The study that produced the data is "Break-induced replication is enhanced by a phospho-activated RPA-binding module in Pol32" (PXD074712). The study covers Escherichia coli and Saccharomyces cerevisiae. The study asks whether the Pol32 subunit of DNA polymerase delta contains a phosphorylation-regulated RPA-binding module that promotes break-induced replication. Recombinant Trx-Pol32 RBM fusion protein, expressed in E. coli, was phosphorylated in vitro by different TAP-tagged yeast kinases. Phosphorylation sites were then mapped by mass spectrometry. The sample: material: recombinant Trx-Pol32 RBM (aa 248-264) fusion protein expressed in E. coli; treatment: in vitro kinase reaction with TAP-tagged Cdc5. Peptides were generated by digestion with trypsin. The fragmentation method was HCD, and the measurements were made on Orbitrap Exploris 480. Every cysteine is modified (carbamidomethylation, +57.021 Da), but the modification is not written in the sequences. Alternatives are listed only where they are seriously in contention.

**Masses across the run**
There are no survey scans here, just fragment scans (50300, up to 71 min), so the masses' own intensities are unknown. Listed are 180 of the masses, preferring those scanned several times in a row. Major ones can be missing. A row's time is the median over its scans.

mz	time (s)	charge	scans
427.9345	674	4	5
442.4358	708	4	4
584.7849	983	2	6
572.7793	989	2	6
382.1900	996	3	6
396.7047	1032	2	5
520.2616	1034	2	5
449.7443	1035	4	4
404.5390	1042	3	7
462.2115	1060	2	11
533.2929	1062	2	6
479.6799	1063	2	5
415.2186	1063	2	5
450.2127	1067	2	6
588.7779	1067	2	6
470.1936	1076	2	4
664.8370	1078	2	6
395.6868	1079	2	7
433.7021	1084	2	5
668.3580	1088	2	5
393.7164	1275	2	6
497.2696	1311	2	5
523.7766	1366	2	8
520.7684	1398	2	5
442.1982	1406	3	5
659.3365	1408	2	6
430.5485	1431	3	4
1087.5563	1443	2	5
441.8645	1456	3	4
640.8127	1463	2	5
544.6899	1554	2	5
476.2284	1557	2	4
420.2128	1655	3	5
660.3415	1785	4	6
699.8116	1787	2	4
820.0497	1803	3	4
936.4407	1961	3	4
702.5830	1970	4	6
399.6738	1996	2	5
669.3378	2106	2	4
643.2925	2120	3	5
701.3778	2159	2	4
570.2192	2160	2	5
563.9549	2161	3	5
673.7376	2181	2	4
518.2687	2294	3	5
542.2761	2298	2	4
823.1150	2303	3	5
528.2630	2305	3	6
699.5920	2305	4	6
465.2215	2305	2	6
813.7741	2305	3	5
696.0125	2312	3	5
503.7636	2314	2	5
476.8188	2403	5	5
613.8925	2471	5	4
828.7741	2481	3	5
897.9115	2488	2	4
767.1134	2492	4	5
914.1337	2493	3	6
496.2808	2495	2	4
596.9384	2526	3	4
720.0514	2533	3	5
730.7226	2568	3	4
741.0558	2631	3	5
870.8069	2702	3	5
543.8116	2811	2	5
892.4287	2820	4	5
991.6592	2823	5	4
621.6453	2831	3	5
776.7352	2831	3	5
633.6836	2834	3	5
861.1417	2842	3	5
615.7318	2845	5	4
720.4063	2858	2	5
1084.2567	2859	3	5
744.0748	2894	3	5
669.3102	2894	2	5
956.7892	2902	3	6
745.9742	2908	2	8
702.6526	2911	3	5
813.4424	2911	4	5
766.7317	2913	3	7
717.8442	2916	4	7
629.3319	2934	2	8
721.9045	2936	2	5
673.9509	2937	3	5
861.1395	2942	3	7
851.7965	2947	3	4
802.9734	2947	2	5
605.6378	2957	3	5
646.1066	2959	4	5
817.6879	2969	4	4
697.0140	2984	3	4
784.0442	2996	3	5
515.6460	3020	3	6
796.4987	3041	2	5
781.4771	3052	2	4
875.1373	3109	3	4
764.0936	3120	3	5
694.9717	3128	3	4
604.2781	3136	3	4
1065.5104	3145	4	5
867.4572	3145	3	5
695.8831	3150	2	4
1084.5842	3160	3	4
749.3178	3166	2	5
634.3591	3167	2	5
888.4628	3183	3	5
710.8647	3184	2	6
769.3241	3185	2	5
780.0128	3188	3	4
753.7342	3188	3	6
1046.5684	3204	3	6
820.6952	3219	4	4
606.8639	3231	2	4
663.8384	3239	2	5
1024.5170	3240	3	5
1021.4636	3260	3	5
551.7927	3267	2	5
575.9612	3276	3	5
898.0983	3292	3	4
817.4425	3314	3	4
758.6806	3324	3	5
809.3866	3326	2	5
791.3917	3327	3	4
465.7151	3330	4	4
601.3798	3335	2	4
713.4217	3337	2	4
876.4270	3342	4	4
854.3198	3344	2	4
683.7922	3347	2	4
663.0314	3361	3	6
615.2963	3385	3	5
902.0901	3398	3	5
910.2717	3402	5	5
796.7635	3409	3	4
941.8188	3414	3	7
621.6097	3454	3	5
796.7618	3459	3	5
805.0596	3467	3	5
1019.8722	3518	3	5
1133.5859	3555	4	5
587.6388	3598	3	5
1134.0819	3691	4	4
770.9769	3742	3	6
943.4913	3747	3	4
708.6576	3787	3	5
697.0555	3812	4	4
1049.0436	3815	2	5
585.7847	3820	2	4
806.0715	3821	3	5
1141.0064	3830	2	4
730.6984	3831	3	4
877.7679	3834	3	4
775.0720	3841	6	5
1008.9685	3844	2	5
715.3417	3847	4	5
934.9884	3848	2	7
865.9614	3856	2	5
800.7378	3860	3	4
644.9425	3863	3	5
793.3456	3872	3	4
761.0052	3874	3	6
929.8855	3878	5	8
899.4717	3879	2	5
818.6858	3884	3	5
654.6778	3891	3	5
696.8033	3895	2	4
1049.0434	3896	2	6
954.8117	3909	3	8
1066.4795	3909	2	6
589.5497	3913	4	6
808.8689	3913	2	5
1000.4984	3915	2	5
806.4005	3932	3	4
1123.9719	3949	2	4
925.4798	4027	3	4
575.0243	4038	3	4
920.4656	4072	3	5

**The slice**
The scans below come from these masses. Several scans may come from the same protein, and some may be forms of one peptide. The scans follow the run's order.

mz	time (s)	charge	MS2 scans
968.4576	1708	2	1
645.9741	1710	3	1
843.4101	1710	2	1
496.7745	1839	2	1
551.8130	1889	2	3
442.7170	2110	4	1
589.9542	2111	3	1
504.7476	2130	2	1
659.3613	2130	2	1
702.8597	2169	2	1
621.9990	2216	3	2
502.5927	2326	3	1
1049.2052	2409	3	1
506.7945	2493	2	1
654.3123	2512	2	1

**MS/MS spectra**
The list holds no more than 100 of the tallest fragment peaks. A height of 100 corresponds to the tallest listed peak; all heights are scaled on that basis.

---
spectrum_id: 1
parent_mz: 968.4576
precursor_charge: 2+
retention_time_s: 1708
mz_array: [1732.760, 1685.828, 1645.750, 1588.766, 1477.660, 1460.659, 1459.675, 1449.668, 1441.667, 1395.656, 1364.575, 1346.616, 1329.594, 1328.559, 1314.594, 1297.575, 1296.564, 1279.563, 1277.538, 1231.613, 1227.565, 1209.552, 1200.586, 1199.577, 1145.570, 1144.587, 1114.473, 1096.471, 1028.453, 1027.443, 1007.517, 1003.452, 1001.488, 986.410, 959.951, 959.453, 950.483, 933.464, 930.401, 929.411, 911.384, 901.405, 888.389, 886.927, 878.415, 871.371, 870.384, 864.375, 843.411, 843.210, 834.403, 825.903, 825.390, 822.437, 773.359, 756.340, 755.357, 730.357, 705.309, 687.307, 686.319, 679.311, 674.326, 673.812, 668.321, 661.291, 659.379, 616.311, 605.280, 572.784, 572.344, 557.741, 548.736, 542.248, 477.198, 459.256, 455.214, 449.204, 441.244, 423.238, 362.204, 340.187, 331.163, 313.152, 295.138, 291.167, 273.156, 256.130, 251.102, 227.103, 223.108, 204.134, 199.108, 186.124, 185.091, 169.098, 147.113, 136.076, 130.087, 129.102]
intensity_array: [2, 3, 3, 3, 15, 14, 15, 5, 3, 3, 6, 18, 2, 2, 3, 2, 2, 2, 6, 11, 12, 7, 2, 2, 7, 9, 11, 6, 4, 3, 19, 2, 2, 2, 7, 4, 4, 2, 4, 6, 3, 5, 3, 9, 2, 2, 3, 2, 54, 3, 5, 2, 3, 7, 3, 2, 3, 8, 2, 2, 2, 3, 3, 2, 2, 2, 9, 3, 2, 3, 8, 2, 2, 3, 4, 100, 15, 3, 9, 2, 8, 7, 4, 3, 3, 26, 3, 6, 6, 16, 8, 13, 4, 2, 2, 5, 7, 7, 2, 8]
Annotated peaks: [(459.26, "y5"), (843.41, "y16++"), (291.17, "y3"), (1007.52, "y10"), (1346.62, "y13"), (227.10, "internal PE"), (455.21, "internal PELD"), (1477.66, "b13"), (1459.68, "b13-H2O"), (1460.66, "b13-NH3"), (204.13, "y2"), (1231.61, "y12"), (1114.47, "b10"), (886.93, "y17++"), (441.24, "y5-H2O"), (659.38, "y7"), (1144.59, "y11"), (129.10, "y1-H2O"), (572.34, "y6"), (223.11, "a2"), (730.36, "y14++"), (362.20, "y4"), (959.95, "precursor-NH3++"), (822.44, "y8"), (147.11, "y1"), (340.19, "internal PEL"), (136.08, "immonium Y"), (929.41, "b8"), (1277.54, "b11"), (251.10, "b2"), (256.13, "internal PAS"), (1364.58, "b12"), (1096.47, "b10-H2O"), (1449.67, "a13"), (834.40, "y16-H2O++"), (901.41, "a8"), (169.10, "internal PA"), (959.45, "precursor-H2O++"), (950.48, "y9"), (477.20, "b4"), (199.11, "internal PE-CO"), (273.16, "y3-H2O"), (1588.77, "y15"), (542.25, "internal PELDS"), (616.31, "y12++"), (1685.83, "y16"), (1645.75, "b15"), (911.38, "b8-H2O"), (449.20, "a4"), (572.78, "y11++"), (313.15, "internal PASG"), (986.41, "b9"), (548.74, "b10-H2O++"), (1329.59, "y13-NH3"), (130.09, "y1-NH3"), (1732.76, "b16"), (933.46, "y9-NH3"), (705.31, "b6"), (687.31, "b6-H2O"), (673.81, "y13++"), (878.42, "y17-NH3++"), (557.74, "b10++"), (186.12, "y2-H2O"), (185.09, "internal SP")]
First choice: YSPELDSHGQYSLPASGK
Match confidence: secure
Competing matches: n/a
Protein: Inhibitor of g-type lysozyme (pliG, P76002)

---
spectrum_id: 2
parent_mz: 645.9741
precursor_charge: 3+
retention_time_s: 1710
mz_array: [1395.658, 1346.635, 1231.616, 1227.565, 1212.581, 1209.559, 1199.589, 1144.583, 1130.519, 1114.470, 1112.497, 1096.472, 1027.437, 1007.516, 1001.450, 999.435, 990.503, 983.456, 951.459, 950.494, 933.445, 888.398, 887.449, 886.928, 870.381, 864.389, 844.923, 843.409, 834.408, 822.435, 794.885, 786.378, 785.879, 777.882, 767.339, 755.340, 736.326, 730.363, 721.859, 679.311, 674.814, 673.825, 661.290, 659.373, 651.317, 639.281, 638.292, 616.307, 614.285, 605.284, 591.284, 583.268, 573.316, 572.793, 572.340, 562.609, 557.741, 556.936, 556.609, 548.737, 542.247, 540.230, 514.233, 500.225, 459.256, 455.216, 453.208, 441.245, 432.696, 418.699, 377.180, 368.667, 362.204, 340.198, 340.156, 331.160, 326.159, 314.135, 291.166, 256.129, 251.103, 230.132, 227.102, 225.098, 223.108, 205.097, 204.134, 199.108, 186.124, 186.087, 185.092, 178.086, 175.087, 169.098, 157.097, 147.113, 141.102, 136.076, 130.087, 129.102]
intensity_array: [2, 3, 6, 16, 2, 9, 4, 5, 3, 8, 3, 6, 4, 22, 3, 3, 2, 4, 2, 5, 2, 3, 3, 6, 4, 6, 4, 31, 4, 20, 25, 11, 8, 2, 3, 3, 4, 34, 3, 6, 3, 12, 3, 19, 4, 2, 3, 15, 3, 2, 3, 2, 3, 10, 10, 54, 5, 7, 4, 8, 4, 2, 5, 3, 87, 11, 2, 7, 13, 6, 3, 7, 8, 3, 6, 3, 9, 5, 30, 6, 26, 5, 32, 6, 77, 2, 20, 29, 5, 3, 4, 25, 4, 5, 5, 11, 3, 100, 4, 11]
Same neutral mass as scan 1, at another charge and at about the same time. Shared peaks include that scan's y11++, y12, y12++, y13, y13++, y14++, y16++ and y17++.
Annotated peaks: [(136.08, "immonium Y"), (459.26, "y5"), (223.11, "a2"), (562.61, "y16+++"), (730.36, "y14++"), (227.10, "internal PE"), (843.41, "y16++"), (291.17, "y3"), (199.11, "internal PE-CO"), (251.10, "b2"), (794.89, "y15++"), (1007.52, "y10"), (204.13, "y2"), (822.44, "y8"), (659.37, "y7"), (616.31, "y12++"), (673.83, "y13++"), (129.10, "y1-H2O"), (786.38, "y15-NH3++"), (455.22, "internal PELD"), (147.11, "y1"), (572.79, "y11++"), (572.34, "y6"), (362.20, "y4"), (1114.47, "b10"), (548.74, "b10-H2O++"), (785.88, "y15-H2O++"), (441.25, "y5-H2O"), (1231.62, "y12"), (256.13, "internal PAS"), (225.10, "internal SH"), (886.93, "y17++"), (1096.47, "b10-H2O"), (230.13, "y5++"), (1144.58, "y11"), (157.10, "internal SP-CO"), (314.14, "internal SPE"), (557.74, "b10++"), (169.10, "internal PA"), (950.49, "y9"), (186.12, "y2-H2O"), (130.09, "y1-NH3"), (185.09, "internal SP"), (542.25, "internal PELDS"), (834.41, "y16-H2O++"), (141.10, "internal PA-CO"), (1346.64, "y13"), (186.09, "internal GQ"), (639.28, "b11++"), (453.21, "internal LDSH")]
First choice: YSPELDSHGQYSLPASGK
Match confidence: secure
Competing matches: n/a
Protein: Inhibitor of g-type lysozyme (pliG, P76002)

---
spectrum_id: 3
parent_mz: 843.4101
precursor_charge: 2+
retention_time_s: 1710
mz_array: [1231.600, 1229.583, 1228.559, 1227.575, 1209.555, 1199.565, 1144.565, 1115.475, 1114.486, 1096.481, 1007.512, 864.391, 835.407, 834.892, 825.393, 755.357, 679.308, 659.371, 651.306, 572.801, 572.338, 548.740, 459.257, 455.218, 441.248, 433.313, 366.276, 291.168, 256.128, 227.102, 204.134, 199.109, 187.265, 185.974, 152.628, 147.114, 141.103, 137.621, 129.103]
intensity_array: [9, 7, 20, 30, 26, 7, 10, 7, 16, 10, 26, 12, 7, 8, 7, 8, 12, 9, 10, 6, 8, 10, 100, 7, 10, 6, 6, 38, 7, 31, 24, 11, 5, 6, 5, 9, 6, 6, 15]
Against scan 2, this peptide measures about 250.09 Da lighter. The peaks in common include scan 2's y3, y5, y6, y7, y10, y11, y11++ and y12. Shifted by that mass: that scan's b10 to 864.39 (b8 here).
Annotated peaks: [(459.26, "y5"), (291.17, "y3"), (227.10, "b2"), (1227.58, "b11"), (1209.56, "b11-H2O"), (1007.51, "y10"), (204.13, "y2"), (1114.49, "b10"), (129.10, "y1-H2O"), (864.39, "b8"), (679.31, "b6"), (199.11, "a2"), (1096.48, "b10-H2O"), (1144.57, "y11"), (441.25, "y5-H2O"), (548.74, "b10-H2O++"), (1231.60, "y12"), (147.11, "y1"), (659.37, "y7"), (834.89, "precursor-NH3++"), (572.34, "y6"), (1199.57, "a11"), (455.22, "b4"), (256.13, "internal PAS"), (572.80, "y11++")]
First choice: PELDSHGQYSLPASGK
Match confidence: secure
Competing matches: n/a
Protein: Inhibitor of g-type lysozyme (pliG, P76002)

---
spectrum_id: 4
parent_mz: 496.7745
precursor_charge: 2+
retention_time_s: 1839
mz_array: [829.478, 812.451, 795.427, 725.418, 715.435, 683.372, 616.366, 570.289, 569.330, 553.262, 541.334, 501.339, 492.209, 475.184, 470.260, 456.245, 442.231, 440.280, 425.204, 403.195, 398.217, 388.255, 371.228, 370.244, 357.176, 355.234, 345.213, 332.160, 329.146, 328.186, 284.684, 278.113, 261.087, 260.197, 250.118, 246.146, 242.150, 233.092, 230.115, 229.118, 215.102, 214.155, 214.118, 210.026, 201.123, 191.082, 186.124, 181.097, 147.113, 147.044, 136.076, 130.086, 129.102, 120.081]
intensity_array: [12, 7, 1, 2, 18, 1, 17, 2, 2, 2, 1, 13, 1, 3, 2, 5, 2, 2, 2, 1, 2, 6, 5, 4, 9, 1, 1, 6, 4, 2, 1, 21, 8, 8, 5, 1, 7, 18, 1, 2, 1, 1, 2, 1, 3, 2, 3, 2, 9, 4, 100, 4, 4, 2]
Annotated peaks: [(136.08, "immonium Y"), (278.11, "b2"), (715.44, "y6"), (616.37, "y5"), (501.34, "y4"), (829.48, "y7"), (147.11, "y1"), (357.18, "internal DIQ"), (260.20, "y2"), (261.09, "b2-NH3"), (812.45, "y7-NH3"), (242.15, "internal IQ"), (388.26, "y3"), (250.12, "a2"), (456.25, "internal VDIQ"), (371.23, "y3-NH3"), (129.10, "y1-H2O"), (370.24, "y3-H2O"), (329.15, "internal NVD"), (130.09, "y1-NH3"), (186.12, "internal NV-CO"), (201.12, "internal DI-CO"), (475.18, "b4-NH3"), (214.12, "internal NV"), (328.19, "internal VDI"), (229.12, "internal DI"), (442.23, "internal NVDI"), (470.26, "internal DIQI"), (214.16, "internal IQ-CO"), (215.10, "internal VD"), (492.21, "b4"), (355.23, "internal IQI")]
First choice: YNVDIQIK
Match confidence: secure
Competing matches: n/a
Protein: Inhibitor of g-type lysozyme (pliG, P76002)

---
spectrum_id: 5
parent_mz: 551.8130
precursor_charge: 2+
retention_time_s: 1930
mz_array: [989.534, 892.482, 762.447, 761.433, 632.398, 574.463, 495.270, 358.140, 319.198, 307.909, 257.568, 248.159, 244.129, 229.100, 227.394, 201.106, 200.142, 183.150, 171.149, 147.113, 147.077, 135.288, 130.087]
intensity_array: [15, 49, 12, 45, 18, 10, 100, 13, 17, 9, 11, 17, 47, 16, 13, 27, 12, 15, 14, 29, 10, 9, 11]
Annotated peaks: [(495.27, "y9++"), (892.48, "y8"), (147.11, "y1"), (201.11, "internal PM-CO"), (632.40, "y6"), (319.20, "y3"), (248.16, "y2"), (229.10, "internal PM"), (989.53, "y9"), (183.15, "a2"), (130.09, "y1-NH3")]
First choice: LPMETVIATK
Match confidence: secure
Competing matches: n/a
Protein: Leucine--tRNA ligase, cytoplasmic (CDC60, P26637, Saccharomyces cerevisiae)

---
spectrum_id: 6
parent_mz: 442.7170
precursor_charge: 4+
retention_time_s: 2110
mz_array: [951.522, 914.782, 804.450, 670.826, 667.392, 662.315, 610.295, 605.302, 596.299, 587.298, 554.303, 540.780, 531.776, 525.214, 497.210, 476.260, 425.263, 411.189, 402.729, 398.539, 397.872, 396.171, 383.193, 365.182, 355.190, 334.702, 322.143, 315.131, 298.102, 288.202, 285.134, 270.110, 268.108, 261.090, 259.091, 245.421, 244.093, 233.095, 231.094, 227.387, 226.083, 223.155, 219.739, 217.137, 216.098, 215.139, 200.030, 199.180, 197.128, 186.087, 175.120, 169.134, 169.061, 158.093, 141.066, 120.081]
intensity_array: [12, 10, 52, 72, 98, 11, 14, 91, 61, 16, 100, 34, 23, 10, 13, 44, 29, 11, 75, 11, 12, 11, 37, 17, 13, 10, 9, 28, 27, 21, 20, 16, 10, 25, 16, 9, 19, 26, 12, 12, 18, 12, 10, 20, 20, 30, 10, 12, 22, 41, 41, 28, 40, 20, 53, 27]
Annotated peaks: [(554.30, "y4"), (667.39, "y5"), (605.30, "y9++"), (402.73, "y6++"), (670.83, "y10++"), (596.30, "y9-H2O++"), (804.45, "y6"), (476.26, "y7++"), (186.09, "b2"), (175.12, "y1"), (169.06, "b2-NH3"), (540.78, "y8++"), (425.26, "y3"), (315.13, "b3"), (120.08, "immonium F"), (298.10, "b3-NH3"), (233.10, "internal ME-CO"), (261.09, "internal ME"), (531.78, "y8-H2O++"), (288.20, "y2"), (216.10, "internal NE-CO"), (285.13, "internal FH"), (158.09, "a2"), (244.09, "internal NE"), (226.08, "internal NE-H2O"), (259.09, "internal EE"), (951.52, "y7"), (662.32, "y10-NH3++"), (411.19, "b4-NH3")]
First choice: ANELMEEFHIEHLR
Match confidence: secure
Competing matches: n/a
Protein: Lipopolysaccharide export system ATP-binding protein LptB (lptB, P0A9V3)

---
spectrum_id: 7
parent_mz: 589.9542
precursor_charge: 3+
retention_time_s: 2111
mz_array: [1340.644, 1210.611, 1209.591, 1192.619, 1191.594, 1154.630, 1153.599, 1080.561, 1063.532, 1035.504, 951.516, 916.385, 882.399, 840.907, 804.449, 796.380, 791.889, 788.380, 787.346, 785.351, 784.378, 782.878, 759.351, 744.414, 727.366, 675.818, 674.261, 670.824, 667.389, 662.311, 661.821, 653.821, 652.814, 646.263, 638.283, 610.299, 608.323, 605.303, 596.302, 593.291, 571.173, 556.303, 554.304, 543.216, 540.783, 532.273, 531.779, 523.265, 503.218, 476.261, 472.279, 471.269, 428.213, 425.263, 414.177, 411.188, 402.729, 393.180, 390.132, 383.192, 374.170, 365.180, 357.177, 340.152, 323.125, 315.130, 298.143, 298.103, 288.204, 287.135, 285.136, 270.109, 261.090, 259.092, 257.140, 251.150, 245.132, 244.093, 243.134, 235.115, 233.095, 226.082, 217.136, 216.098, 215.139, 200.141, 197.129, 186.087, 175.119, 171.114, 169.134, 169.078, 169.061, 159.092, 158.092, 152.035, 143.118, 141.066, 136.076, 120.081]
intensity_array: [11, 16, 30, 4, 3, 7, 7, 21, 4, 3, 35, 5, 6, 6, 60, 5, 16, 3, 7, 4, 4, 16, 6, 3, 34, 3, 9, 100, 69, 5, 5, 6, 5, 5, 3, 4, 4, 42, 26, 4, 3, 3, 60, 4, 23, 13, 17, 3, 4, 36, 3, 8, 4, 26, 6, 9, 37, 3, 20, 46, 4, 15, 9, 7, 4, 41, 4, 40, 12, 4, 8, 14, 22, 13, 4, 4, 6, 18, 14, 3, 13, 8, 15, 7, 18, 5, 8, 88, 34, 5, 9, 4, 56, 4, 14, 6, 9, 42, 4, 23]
The same neutral mass as scan 6, in a different charge state and at about the same time. The peaks in common include that scan's y5, y6, y6++, y7, y7++, y8++, y9++ and y10++.
Annotated peaks: [(670.82, "y10++"), (186.09, "b2"), (667.39, "y5"), (554.30, "y4"), (804.45, "y6"), (169.06, "b2-NH3"), (605.30, "y9++"), (315.13, "b3"), (298.10, "b3-NH3"), (402.73, "y6++"), (476.26, "y7++"), (951.52, "y7"), (727.37, "y11++"), (175.12, "y1"), (1209.59, "y9"), (425.26, "y3"), (596.30, "y9-H2O++"), (540.78, "y8++"), (120.08, "immonium F"), (261.09, "internal ME"), (1080.56, "y8"), (390.13, "internal MEE"), (244.09, "internal NE"), (215.14, "internal EL-CO"), (531.78, "y8-H2O++"), (782.88, "y12-H2O++"), (791.89, "y12++"), (217.14, "internal LM-CO"), (243.13, "internal EL"), (158.09, "a2"), (233.10, "internal ME-CO"), (259.09, "internal EE"), (532.27, "y8-NH3++"), (288.20, "y2"), (1340.64, "y10"), (357.18, "internal NEL"), (411.19, "b4-NH3"), (285.14, "internal FH"), (226.08, "internal NE-H2O"), (216.10, "internal NE-CO"), (414.18, "internal EFH"), (245.13, "internal LM"), (661.82, "y10-H2O++"), (662.31, "y10-NH3++"), (251.15, "internal HI"), (503.22, "internal ELME"), (287.14, "a3"), (1063.53, "y8-NH3"), (543.22, "internal EEFH"), (257.14, "internal FH-CO"), (428.21, "b4"), (1191.59, "y9-H2O")]
First choice: ANELMEEFHIEHLR
Match confidence: secure
Competing matches: n/a
Protein: Lipopolysaccharide export system ATP-binding protein LptB (lptB, P0A9V3)

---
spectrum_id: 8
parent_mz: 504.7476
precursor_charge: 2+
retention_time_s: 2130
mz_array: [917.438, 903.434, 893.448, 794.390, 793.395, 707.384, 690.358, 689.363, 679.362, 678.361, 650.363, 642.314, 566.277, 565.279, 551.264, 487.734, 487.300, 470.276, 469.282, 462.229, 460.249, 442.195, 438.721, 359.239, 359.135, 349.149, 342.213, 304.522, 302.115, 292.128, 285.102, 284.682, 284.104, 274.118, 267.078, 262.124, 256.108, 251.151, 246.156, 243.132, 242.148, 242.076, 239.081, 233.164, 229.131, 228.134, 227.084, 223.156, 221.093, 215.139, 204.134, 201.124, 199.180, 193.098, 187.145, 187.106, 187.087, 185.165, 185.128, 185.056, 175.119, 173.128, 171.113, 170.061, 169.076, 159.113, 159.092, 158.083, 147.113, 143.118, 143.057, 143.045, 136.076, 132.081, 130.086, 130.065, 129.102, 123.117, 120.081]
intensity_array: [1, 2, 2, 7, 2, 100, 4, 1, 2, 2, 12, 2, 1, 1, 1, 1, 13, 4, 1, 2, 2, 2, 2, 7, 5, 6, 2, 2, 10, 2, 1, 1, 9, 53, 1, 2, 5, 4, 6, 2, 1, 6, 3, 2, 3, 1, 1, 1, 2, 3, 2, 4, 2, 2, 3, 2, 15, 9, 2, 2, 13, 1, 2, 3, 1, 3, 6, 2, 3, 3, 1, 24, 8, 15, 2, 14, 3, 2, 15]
Annotated peaks: [(707.38, "y6"), (274.12, "a2"), (175.12, "y1"), (487.30, "y4"), (650.36, "y5"), (302.12, "b2"), (284.10, "b2-H2O"), (136.08, "immonium Y"), (359.24, "y3"), (159.09, "immonium W"), (349.15, "internal GYQ"), (246.16, "y2"), (359.14, "b3"), (470.28, "y4-NH3"), (690.36, "y6-NH3"), (229.13, "y2-NH3"), (292.13, "internal YQ"), (342.21, "y3-NH3"), (193.10, "internal GY-CO"), (438.72, "y7-NH3++"), (221.09, "internal GY"), (185.13, "internal LA"), (242.15, "internal QL")]
First choice: DWGYQLAR
Match confidence: secure
Competing matches: n/a
Protein: Isocitrate dehydrogenase [NADP] (icd, P08200)

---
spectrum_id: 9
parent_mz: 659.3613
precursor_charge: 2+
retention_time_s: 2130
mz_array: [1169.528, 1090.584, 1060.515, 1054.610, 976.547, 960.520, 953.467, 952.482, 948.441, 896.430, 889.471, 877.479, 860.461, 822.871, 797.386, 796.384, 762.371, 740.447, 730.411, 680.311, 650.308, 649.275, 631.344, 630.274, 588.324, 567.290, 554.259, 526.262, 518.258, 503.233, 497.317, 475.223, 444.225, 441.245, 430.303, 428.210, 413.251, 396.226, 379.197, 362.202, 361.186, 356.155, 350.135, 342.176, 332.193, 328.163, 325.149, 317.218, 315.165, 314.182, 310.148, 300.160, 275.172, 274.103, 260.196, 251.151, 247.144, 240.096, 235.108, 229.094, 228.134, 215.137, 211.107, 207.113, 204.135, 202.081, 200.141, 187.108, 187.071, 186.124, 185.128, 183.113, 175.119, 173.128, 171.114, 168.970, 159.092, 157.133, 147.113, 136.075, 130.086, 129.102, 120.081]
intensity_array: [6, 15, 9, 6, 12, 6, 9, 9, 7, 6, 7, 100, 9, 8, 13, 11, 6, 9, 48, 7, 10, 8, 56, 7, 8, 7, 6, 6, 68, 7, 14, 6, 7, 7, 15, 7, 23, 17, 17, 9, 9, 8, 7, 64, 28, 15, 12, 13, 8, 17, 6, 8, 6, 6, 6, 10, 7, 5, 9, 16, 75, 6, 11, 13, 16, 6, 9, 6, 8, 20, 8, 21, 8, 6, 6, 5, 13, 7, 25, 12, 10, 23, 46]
Annotated peaks: [(877.48, "y8"), (228.13, "b2"), (518.26, "y5"), (342.18, "b3"), (631.34, "y6"), (730.41, "y7"), (120.08, "immonium F"), (332.19, "y3"), (147.11, "y1"), (129.10, "y1-H2O"), (413.25, "a4"), (186.12, "y2-H2O"), (314.18, "a3"), (204.14, "y2"), (229.09, "internal NN"), (328.16, "internal NNV"), (1090.58, "y10"), (325.15, "b3-NH3"), (976.55, "y9"), (211.11, "b2-NH3"), (130.09, "y1-NH3"), (200.14, "a2"), (361.19, "internal NVF"), (187.07, "internal GE"), (315.17, "y3-NH3"), (441.25, "b4"), (247.14, "internal VF"), (187.11, "y2-NH3"), (171.11, "internal IG")]
First choice: LNNVFVIGEQGK
Match confidence: secure
Competing matches: n/a
Protein: Small ribosomal subunit protein eS4B (RPS4B, P0CX36, Saccharomyces cerevisiae)

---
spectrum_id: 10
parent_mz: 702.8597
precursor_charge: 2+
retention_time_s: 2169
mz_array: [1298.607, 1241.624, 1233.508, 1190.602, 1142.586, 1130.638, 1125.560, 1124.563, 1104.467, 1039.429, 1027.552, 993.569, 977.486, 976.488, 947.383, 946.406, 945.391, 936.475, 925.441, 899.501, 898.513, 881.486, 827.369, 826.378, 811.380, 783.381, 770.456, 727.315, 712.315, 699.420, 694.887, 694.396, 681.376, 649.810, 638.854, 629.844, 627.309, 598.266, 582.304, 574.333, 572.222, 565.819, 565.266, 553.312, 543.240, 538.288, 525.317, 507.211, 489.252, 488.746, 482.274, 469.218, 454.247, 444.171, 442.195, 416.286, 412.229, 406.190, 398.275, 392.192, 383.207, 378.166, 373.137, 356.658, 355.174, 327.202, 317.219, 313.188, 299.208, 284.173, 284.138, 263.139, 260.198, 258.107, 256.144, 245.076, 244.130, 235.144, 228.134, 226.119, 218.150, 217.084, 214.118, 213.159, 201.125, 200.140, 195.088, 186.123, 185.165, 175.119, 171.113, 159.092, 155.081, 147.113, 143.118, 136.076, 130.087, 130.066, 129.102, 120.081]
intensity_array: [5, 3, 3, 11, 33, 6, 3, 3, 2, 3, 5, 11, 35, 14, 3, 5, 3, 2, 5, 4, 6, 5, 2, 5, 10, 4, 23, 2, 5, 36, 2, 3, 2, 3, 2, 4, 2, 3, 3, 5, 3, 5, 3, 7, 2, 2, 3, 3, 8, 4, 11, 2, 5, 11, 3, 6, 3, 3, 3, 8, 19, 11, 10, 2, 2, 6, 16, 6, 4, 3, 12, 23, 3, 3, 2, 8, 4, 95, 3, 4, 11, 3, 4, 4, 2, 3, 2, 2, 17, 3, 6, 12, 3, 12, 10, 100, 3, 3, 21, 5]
Annotated peaks: [(136.08, "immonium Y"), (235.14, "a2"), (699.42, "y6"), (1142.59, "y10"), (770.46, "y7"), (263.14, "b2"), (129.10, "y1-H2O"), (383.21, "internal PWV"), (317.22, "y3"), (159.09, "immonium W"), (284.14, "internal PW"), (147.11, "y1"), (218.15, "y2"), (444.17, "internal DEQA"), (378.17, "b3"), (482.27, "internal PWVV"), (143.12, "internal VA-CO"), (373.14, "internal DEQ"), (245.08, "internal DE"), (553.31, "internal PWVVA"), (898.51, "y8"), (171.11, "internal VA"), (416.29, "y4"), (1027.55, "y9"), (454.25, "internal APWV"), (881.49, "y8-NH3"), (299.21, "y3-H2O"), (217.08, "internal DE-CO"), (130.09, "y1-NH3"), (398.28, "y4-H2O"), (1125.56, "y10-NH3"), (258.11, "internal EQ"), (200.14, "y2-H2O"), (1124.56, "y10-H2O"), (507.21, "b4"), (355.17, "internal APW"), (256.14, "internal PW-CO"), (201.13, "y2-NH3")]
First choice: YVDEQAPWVVAK
Match confidence: secure
Competing matches: n/a
Protein: Methionine--tRNA ligase (metG, P00959)

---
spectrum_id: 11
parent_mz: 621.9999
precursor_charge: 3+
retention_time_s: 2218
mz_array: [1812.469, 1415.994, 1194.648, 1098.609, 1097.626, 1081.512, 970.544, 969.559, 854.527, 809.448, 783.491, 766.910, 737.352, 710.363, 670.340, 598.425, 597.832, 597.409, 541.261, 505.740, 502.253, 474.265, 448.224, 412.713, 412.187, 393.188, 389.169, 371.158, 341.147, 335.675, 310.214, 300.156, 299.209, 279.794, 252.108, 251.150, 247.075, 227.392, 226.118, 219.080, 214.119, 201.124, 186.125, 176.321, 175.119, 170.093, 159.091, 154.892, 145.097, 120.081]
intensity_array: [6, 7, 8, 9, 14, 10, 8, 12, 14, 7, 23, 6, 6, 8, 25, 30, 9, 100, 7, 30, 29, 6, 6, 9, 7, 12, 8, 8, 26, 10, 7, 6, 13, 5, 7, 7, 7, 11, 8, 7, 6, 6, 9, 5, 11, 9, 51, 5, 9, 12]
Annotated peaks: [(597.41, "y5"), (159.09, "immonium W"), (505.74, "b10++"), (502.25, "b4"), (341.15, "internal PGAD"), (670.34, "b6"), (783.49, "y6"), (1097.63, "y10"), (854.53, "y7"), (299.21, "y5++"), (969.56, "y8"), (175.12, "y1"), (1081.51, "b11"), (335.68, "b6++"), (412.71, "b8++"), (597.83, "y11++"), (371.16, "b3-H2O"), (226.12, "internal APG"), (389.17, "b3"), (1194.65, "y11"), (310.21, "internal PVL"), (541.26, "b11++"), (252.11, "b2"), (251.15, "internal HL"), (300.16, "b5++"), (448.22, "b9++")]
First choice: HNHLPAPGADAWPVLIR
Match confidence: probable
Competing matches: n/a
Protein: a variant or close relative of Putative Lon protease homolog (ycbZ, P75867)

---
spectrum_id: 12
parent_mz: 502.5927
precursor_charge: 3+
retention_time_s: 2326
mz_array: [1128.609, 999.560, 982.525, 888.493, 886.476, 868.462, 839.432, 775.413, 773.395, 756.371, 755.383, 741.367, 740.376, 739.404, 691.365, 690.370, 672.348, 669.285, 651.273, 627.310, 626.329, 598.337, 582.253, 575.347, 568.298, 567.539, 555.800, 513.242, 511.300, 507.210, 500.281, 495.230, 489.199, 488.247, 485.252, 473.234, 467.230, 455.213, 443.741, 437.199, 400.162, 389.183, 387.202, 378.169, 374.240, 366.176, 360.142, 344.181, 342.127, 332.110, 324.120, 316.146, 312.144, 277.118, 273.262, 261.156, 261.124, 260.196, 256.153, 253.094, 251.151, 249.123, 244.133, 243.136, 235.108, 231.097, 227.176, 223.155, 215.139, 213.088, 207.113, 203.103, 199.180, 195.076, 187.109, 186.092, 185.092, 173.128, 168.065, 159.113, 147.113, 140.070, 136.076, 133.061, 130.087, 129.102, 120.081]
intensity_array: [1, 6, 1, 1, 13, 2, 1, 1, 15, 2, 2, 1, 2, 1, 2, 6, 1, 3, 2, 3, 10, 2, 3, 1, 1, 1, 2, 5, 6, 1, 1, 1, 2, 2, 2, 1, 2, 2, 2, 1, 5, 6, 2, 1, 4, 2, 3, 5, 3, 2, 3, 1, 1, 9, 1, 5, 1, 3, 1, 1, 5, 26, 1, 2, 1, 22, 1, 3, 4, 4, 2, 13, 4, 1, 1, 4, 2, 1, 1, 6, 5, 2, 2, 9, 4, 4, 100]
Annotated peaks: [(120.08, "immonium F"), (249.12, "a2"), (231.10, "internal ET"), (773.40, "y6"), (886.48, "y7"), (203.10, "internal ET-CO"), (626.33, "y5"), (277.12, "b2"), (511.30, "y4"), (999.56, "y8"), (147.11, "y1"), (513.24, "internal IFDH"), (400.16, "internal FDH"), (344.18, "internal TEI"), (261.16, "y2"), (251.15, "internal HI"), (199.18, "internal II-CO"), (215.14, "internal EI-CO"), (213.09, "internal ET-H2O"), (130.09, "y1-NH3"), (374.24, "y3"), (129.10, "y1-H2O"), (223.16, "internal HI-CO"), (342.13, "internal ETE-H2O"), (360.14, "internal ETE"), (366.18, "internal DHI"), (387.20, "y6++"), (489.20, "b4-H2O"), (443.74, "y7++"), (756.37, "y6-NH3"), (555.80, "y9-H2O++"), (868.46, "y7-H2O"), (755.38, "y6-H2O"), (243.14, "internal EI"), (507.21, "b4"), (1128.61, "y9"), (500.28, "y8++"), (253.09, "internal DH"), (256.15, "y4++"), (378.17, "b3"), (227.18, "internal II")]
First choice: FETEIIFDHINK
Match confidence: secure
Competing matches: n/a
Protein: Thioredoxin reductase (trxB, P0A9P5)

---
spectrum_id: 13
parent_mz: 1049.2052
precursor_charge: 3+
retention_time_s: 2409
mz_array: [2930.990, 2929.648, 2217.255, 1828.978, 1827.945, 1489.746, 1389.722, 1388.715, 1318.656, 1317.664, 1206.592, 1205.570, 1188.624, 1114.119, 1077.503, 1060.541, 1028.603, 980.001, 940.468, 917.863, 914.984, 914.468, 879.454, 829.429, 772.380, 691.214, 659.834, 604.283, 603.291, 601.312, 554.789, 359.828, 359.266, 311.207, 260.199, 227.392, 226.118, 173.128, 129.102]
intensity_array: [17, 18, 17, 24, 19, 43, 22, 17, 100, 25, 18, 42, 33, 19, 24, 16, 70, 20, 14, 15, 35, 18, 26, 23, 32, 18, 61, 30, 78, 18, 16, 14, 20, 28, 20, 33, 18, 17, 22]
Annotated peaks: [(1318.66, "b12"), (603.29, "b11++"), (1028.60, "y9"), (659.83, "b12++"), (1489.75, "y13"), (1205.57, "b11"), (914.98, "b18++"), (1188.62, "y10"), (772.38, "b15++"), (879.45, "b17++"), (1317.66, "y11"), (1077.50, "b10"), (1389.72, "y12 iso1"), (129.10, "y1-H2O"), (359.27, "y3"), (260.20, "y2"), (1827.95, "y17"), (914.47, "y17++"), (226.12, "internal PAG"), (1388.72, "y12"), (173.13, "a2"), (940.47, "b9")]
First choice: SLGFSHPVDHQLPAGITAECPTQTEIVLK
Match confidence: probable
Competing matches: n/a
Protein: Large ribosomal subunit protein uL6 (rplF, P0AG57)

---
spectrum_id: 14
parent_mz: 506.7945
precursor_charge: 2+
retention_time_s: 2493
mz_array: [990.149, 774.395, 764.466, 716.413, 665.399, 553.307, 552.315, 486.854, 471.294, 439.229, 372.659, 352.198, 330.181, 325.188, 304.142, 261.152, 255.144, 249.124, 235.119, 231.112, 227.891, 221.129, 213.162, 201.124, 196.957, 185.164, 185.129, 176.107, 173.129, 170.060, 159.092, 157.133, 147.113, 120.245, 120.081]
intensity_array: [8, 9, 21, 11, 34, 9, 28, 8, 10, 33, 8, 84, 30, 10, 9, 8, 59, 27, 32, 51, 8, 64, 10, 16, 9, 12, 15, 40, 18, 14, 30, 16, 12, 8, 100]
Annotated peaks: [(120.08, "immonium F"), (352.20, "y3"), (221.13, "a2"), (255.14, "y2"), (231.11, "b2-H2O"), (665.40, "y6"), (439.23, "y4"), (235.12, "internal PH"), (330.18, "b3-H2O"), (552.32, "y5"), (249.12, "b2"), (764.47, "y7"), (173.13, "internal TV-CO"), (201.12, "internal TV"), (185.16, "internal VL-CO"), (213.16, "internal VL")]
First choice: FTVLISPHV
Match confidence: secure
Competing matches: n/a
Protein: Small ribosomal subunit protein uS10 (rpsJ, P0A7R7)

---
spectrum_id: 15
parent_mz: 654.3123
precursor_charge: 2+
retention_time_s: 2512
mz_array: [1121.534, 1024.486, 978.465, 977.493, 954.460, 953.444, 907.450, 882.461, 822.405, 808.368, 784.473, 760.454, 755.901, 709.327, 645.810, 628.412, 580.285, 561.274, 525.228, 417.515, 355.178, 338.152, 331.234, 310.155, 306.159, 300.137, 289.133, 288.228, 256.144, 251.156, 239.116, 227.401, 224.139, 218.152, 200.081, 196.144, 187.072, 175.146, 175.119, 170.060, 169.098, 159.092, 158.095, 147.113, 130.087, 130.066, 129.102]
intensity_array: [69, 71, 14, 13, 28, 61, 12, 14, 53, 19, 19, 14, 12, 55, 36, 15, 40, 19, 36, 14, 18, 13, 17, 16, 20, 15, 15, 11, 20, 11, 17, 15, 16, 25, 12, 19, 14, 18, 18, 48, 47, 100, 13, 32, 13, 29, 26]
Annotated peaks: [(159.09, "immonium W"), (1024.49, "y9"), (1121.53, "y10"), (953.44, "y8"), (709.33, "y6"), (822.41, "y7"), (169.10, "internal PA"), (580.29, "y5"), (645.81, "precursor-NH3++"), (256.14, "a2"), (561.27, "y10++"), (175.12, "y1"), (355.18, "b3"), (300.14, "internal PAM"), (187.07, "internal EG"), (158.10, "y1-NH3")]
First choice: WPAMLEGSNFR
Match confidence: secure
Competing matches: n/a
Protein: Methionine--tRNA ligase (metG, P00959)

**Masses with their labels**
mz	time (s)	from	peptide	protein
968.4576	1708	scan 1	YSPELDSHGQYSLPASGK	pliG
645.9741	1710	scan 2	YSPELDSHGQYSLPASGK	pliG
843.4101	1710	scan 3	PELDSHGQYSLPASGK	pliG
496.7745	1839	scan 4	YNVDIQIK	pliG
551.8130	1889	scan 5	LPMETVIATK	CDC60
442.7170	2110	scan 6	ANELMEEFHIEHLR	lptB
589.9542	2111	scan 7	ANELMEEFHIEHLR	lptB
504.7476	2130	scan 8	DWGYQLAR	icd
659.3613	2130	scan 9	LNNVFVIGEQGK	RPS4B
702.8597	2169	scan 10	YVDEQAPWVVAK	metG
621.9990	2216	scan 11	HNHLPAPGADAWPVLIR	a variant or close relative of ycbZ
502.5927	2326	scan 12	FETEIIFDHINK	trxB
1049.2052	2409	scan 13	SLGFSHPVDHQLPAGITAECPTQTEIVLK	rplF
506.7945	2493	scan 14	FTVLISPHV	rpsJ
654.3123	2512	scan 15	WPAMLEGSNFR	metG

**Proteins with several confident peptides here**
- Scans 1, 2, 3 and 4: 3 peptides of Inhibitor of g-type lysozyme (pliG, P76002). These scans cover residues 89-106 and 126-133 of its 133 residues.
- Scans 10 and 15: 2 peptides of Methionine--tRNA ligase (metG, P00959). These scans cover residues 306-316 and 455-466 of its 677 residues.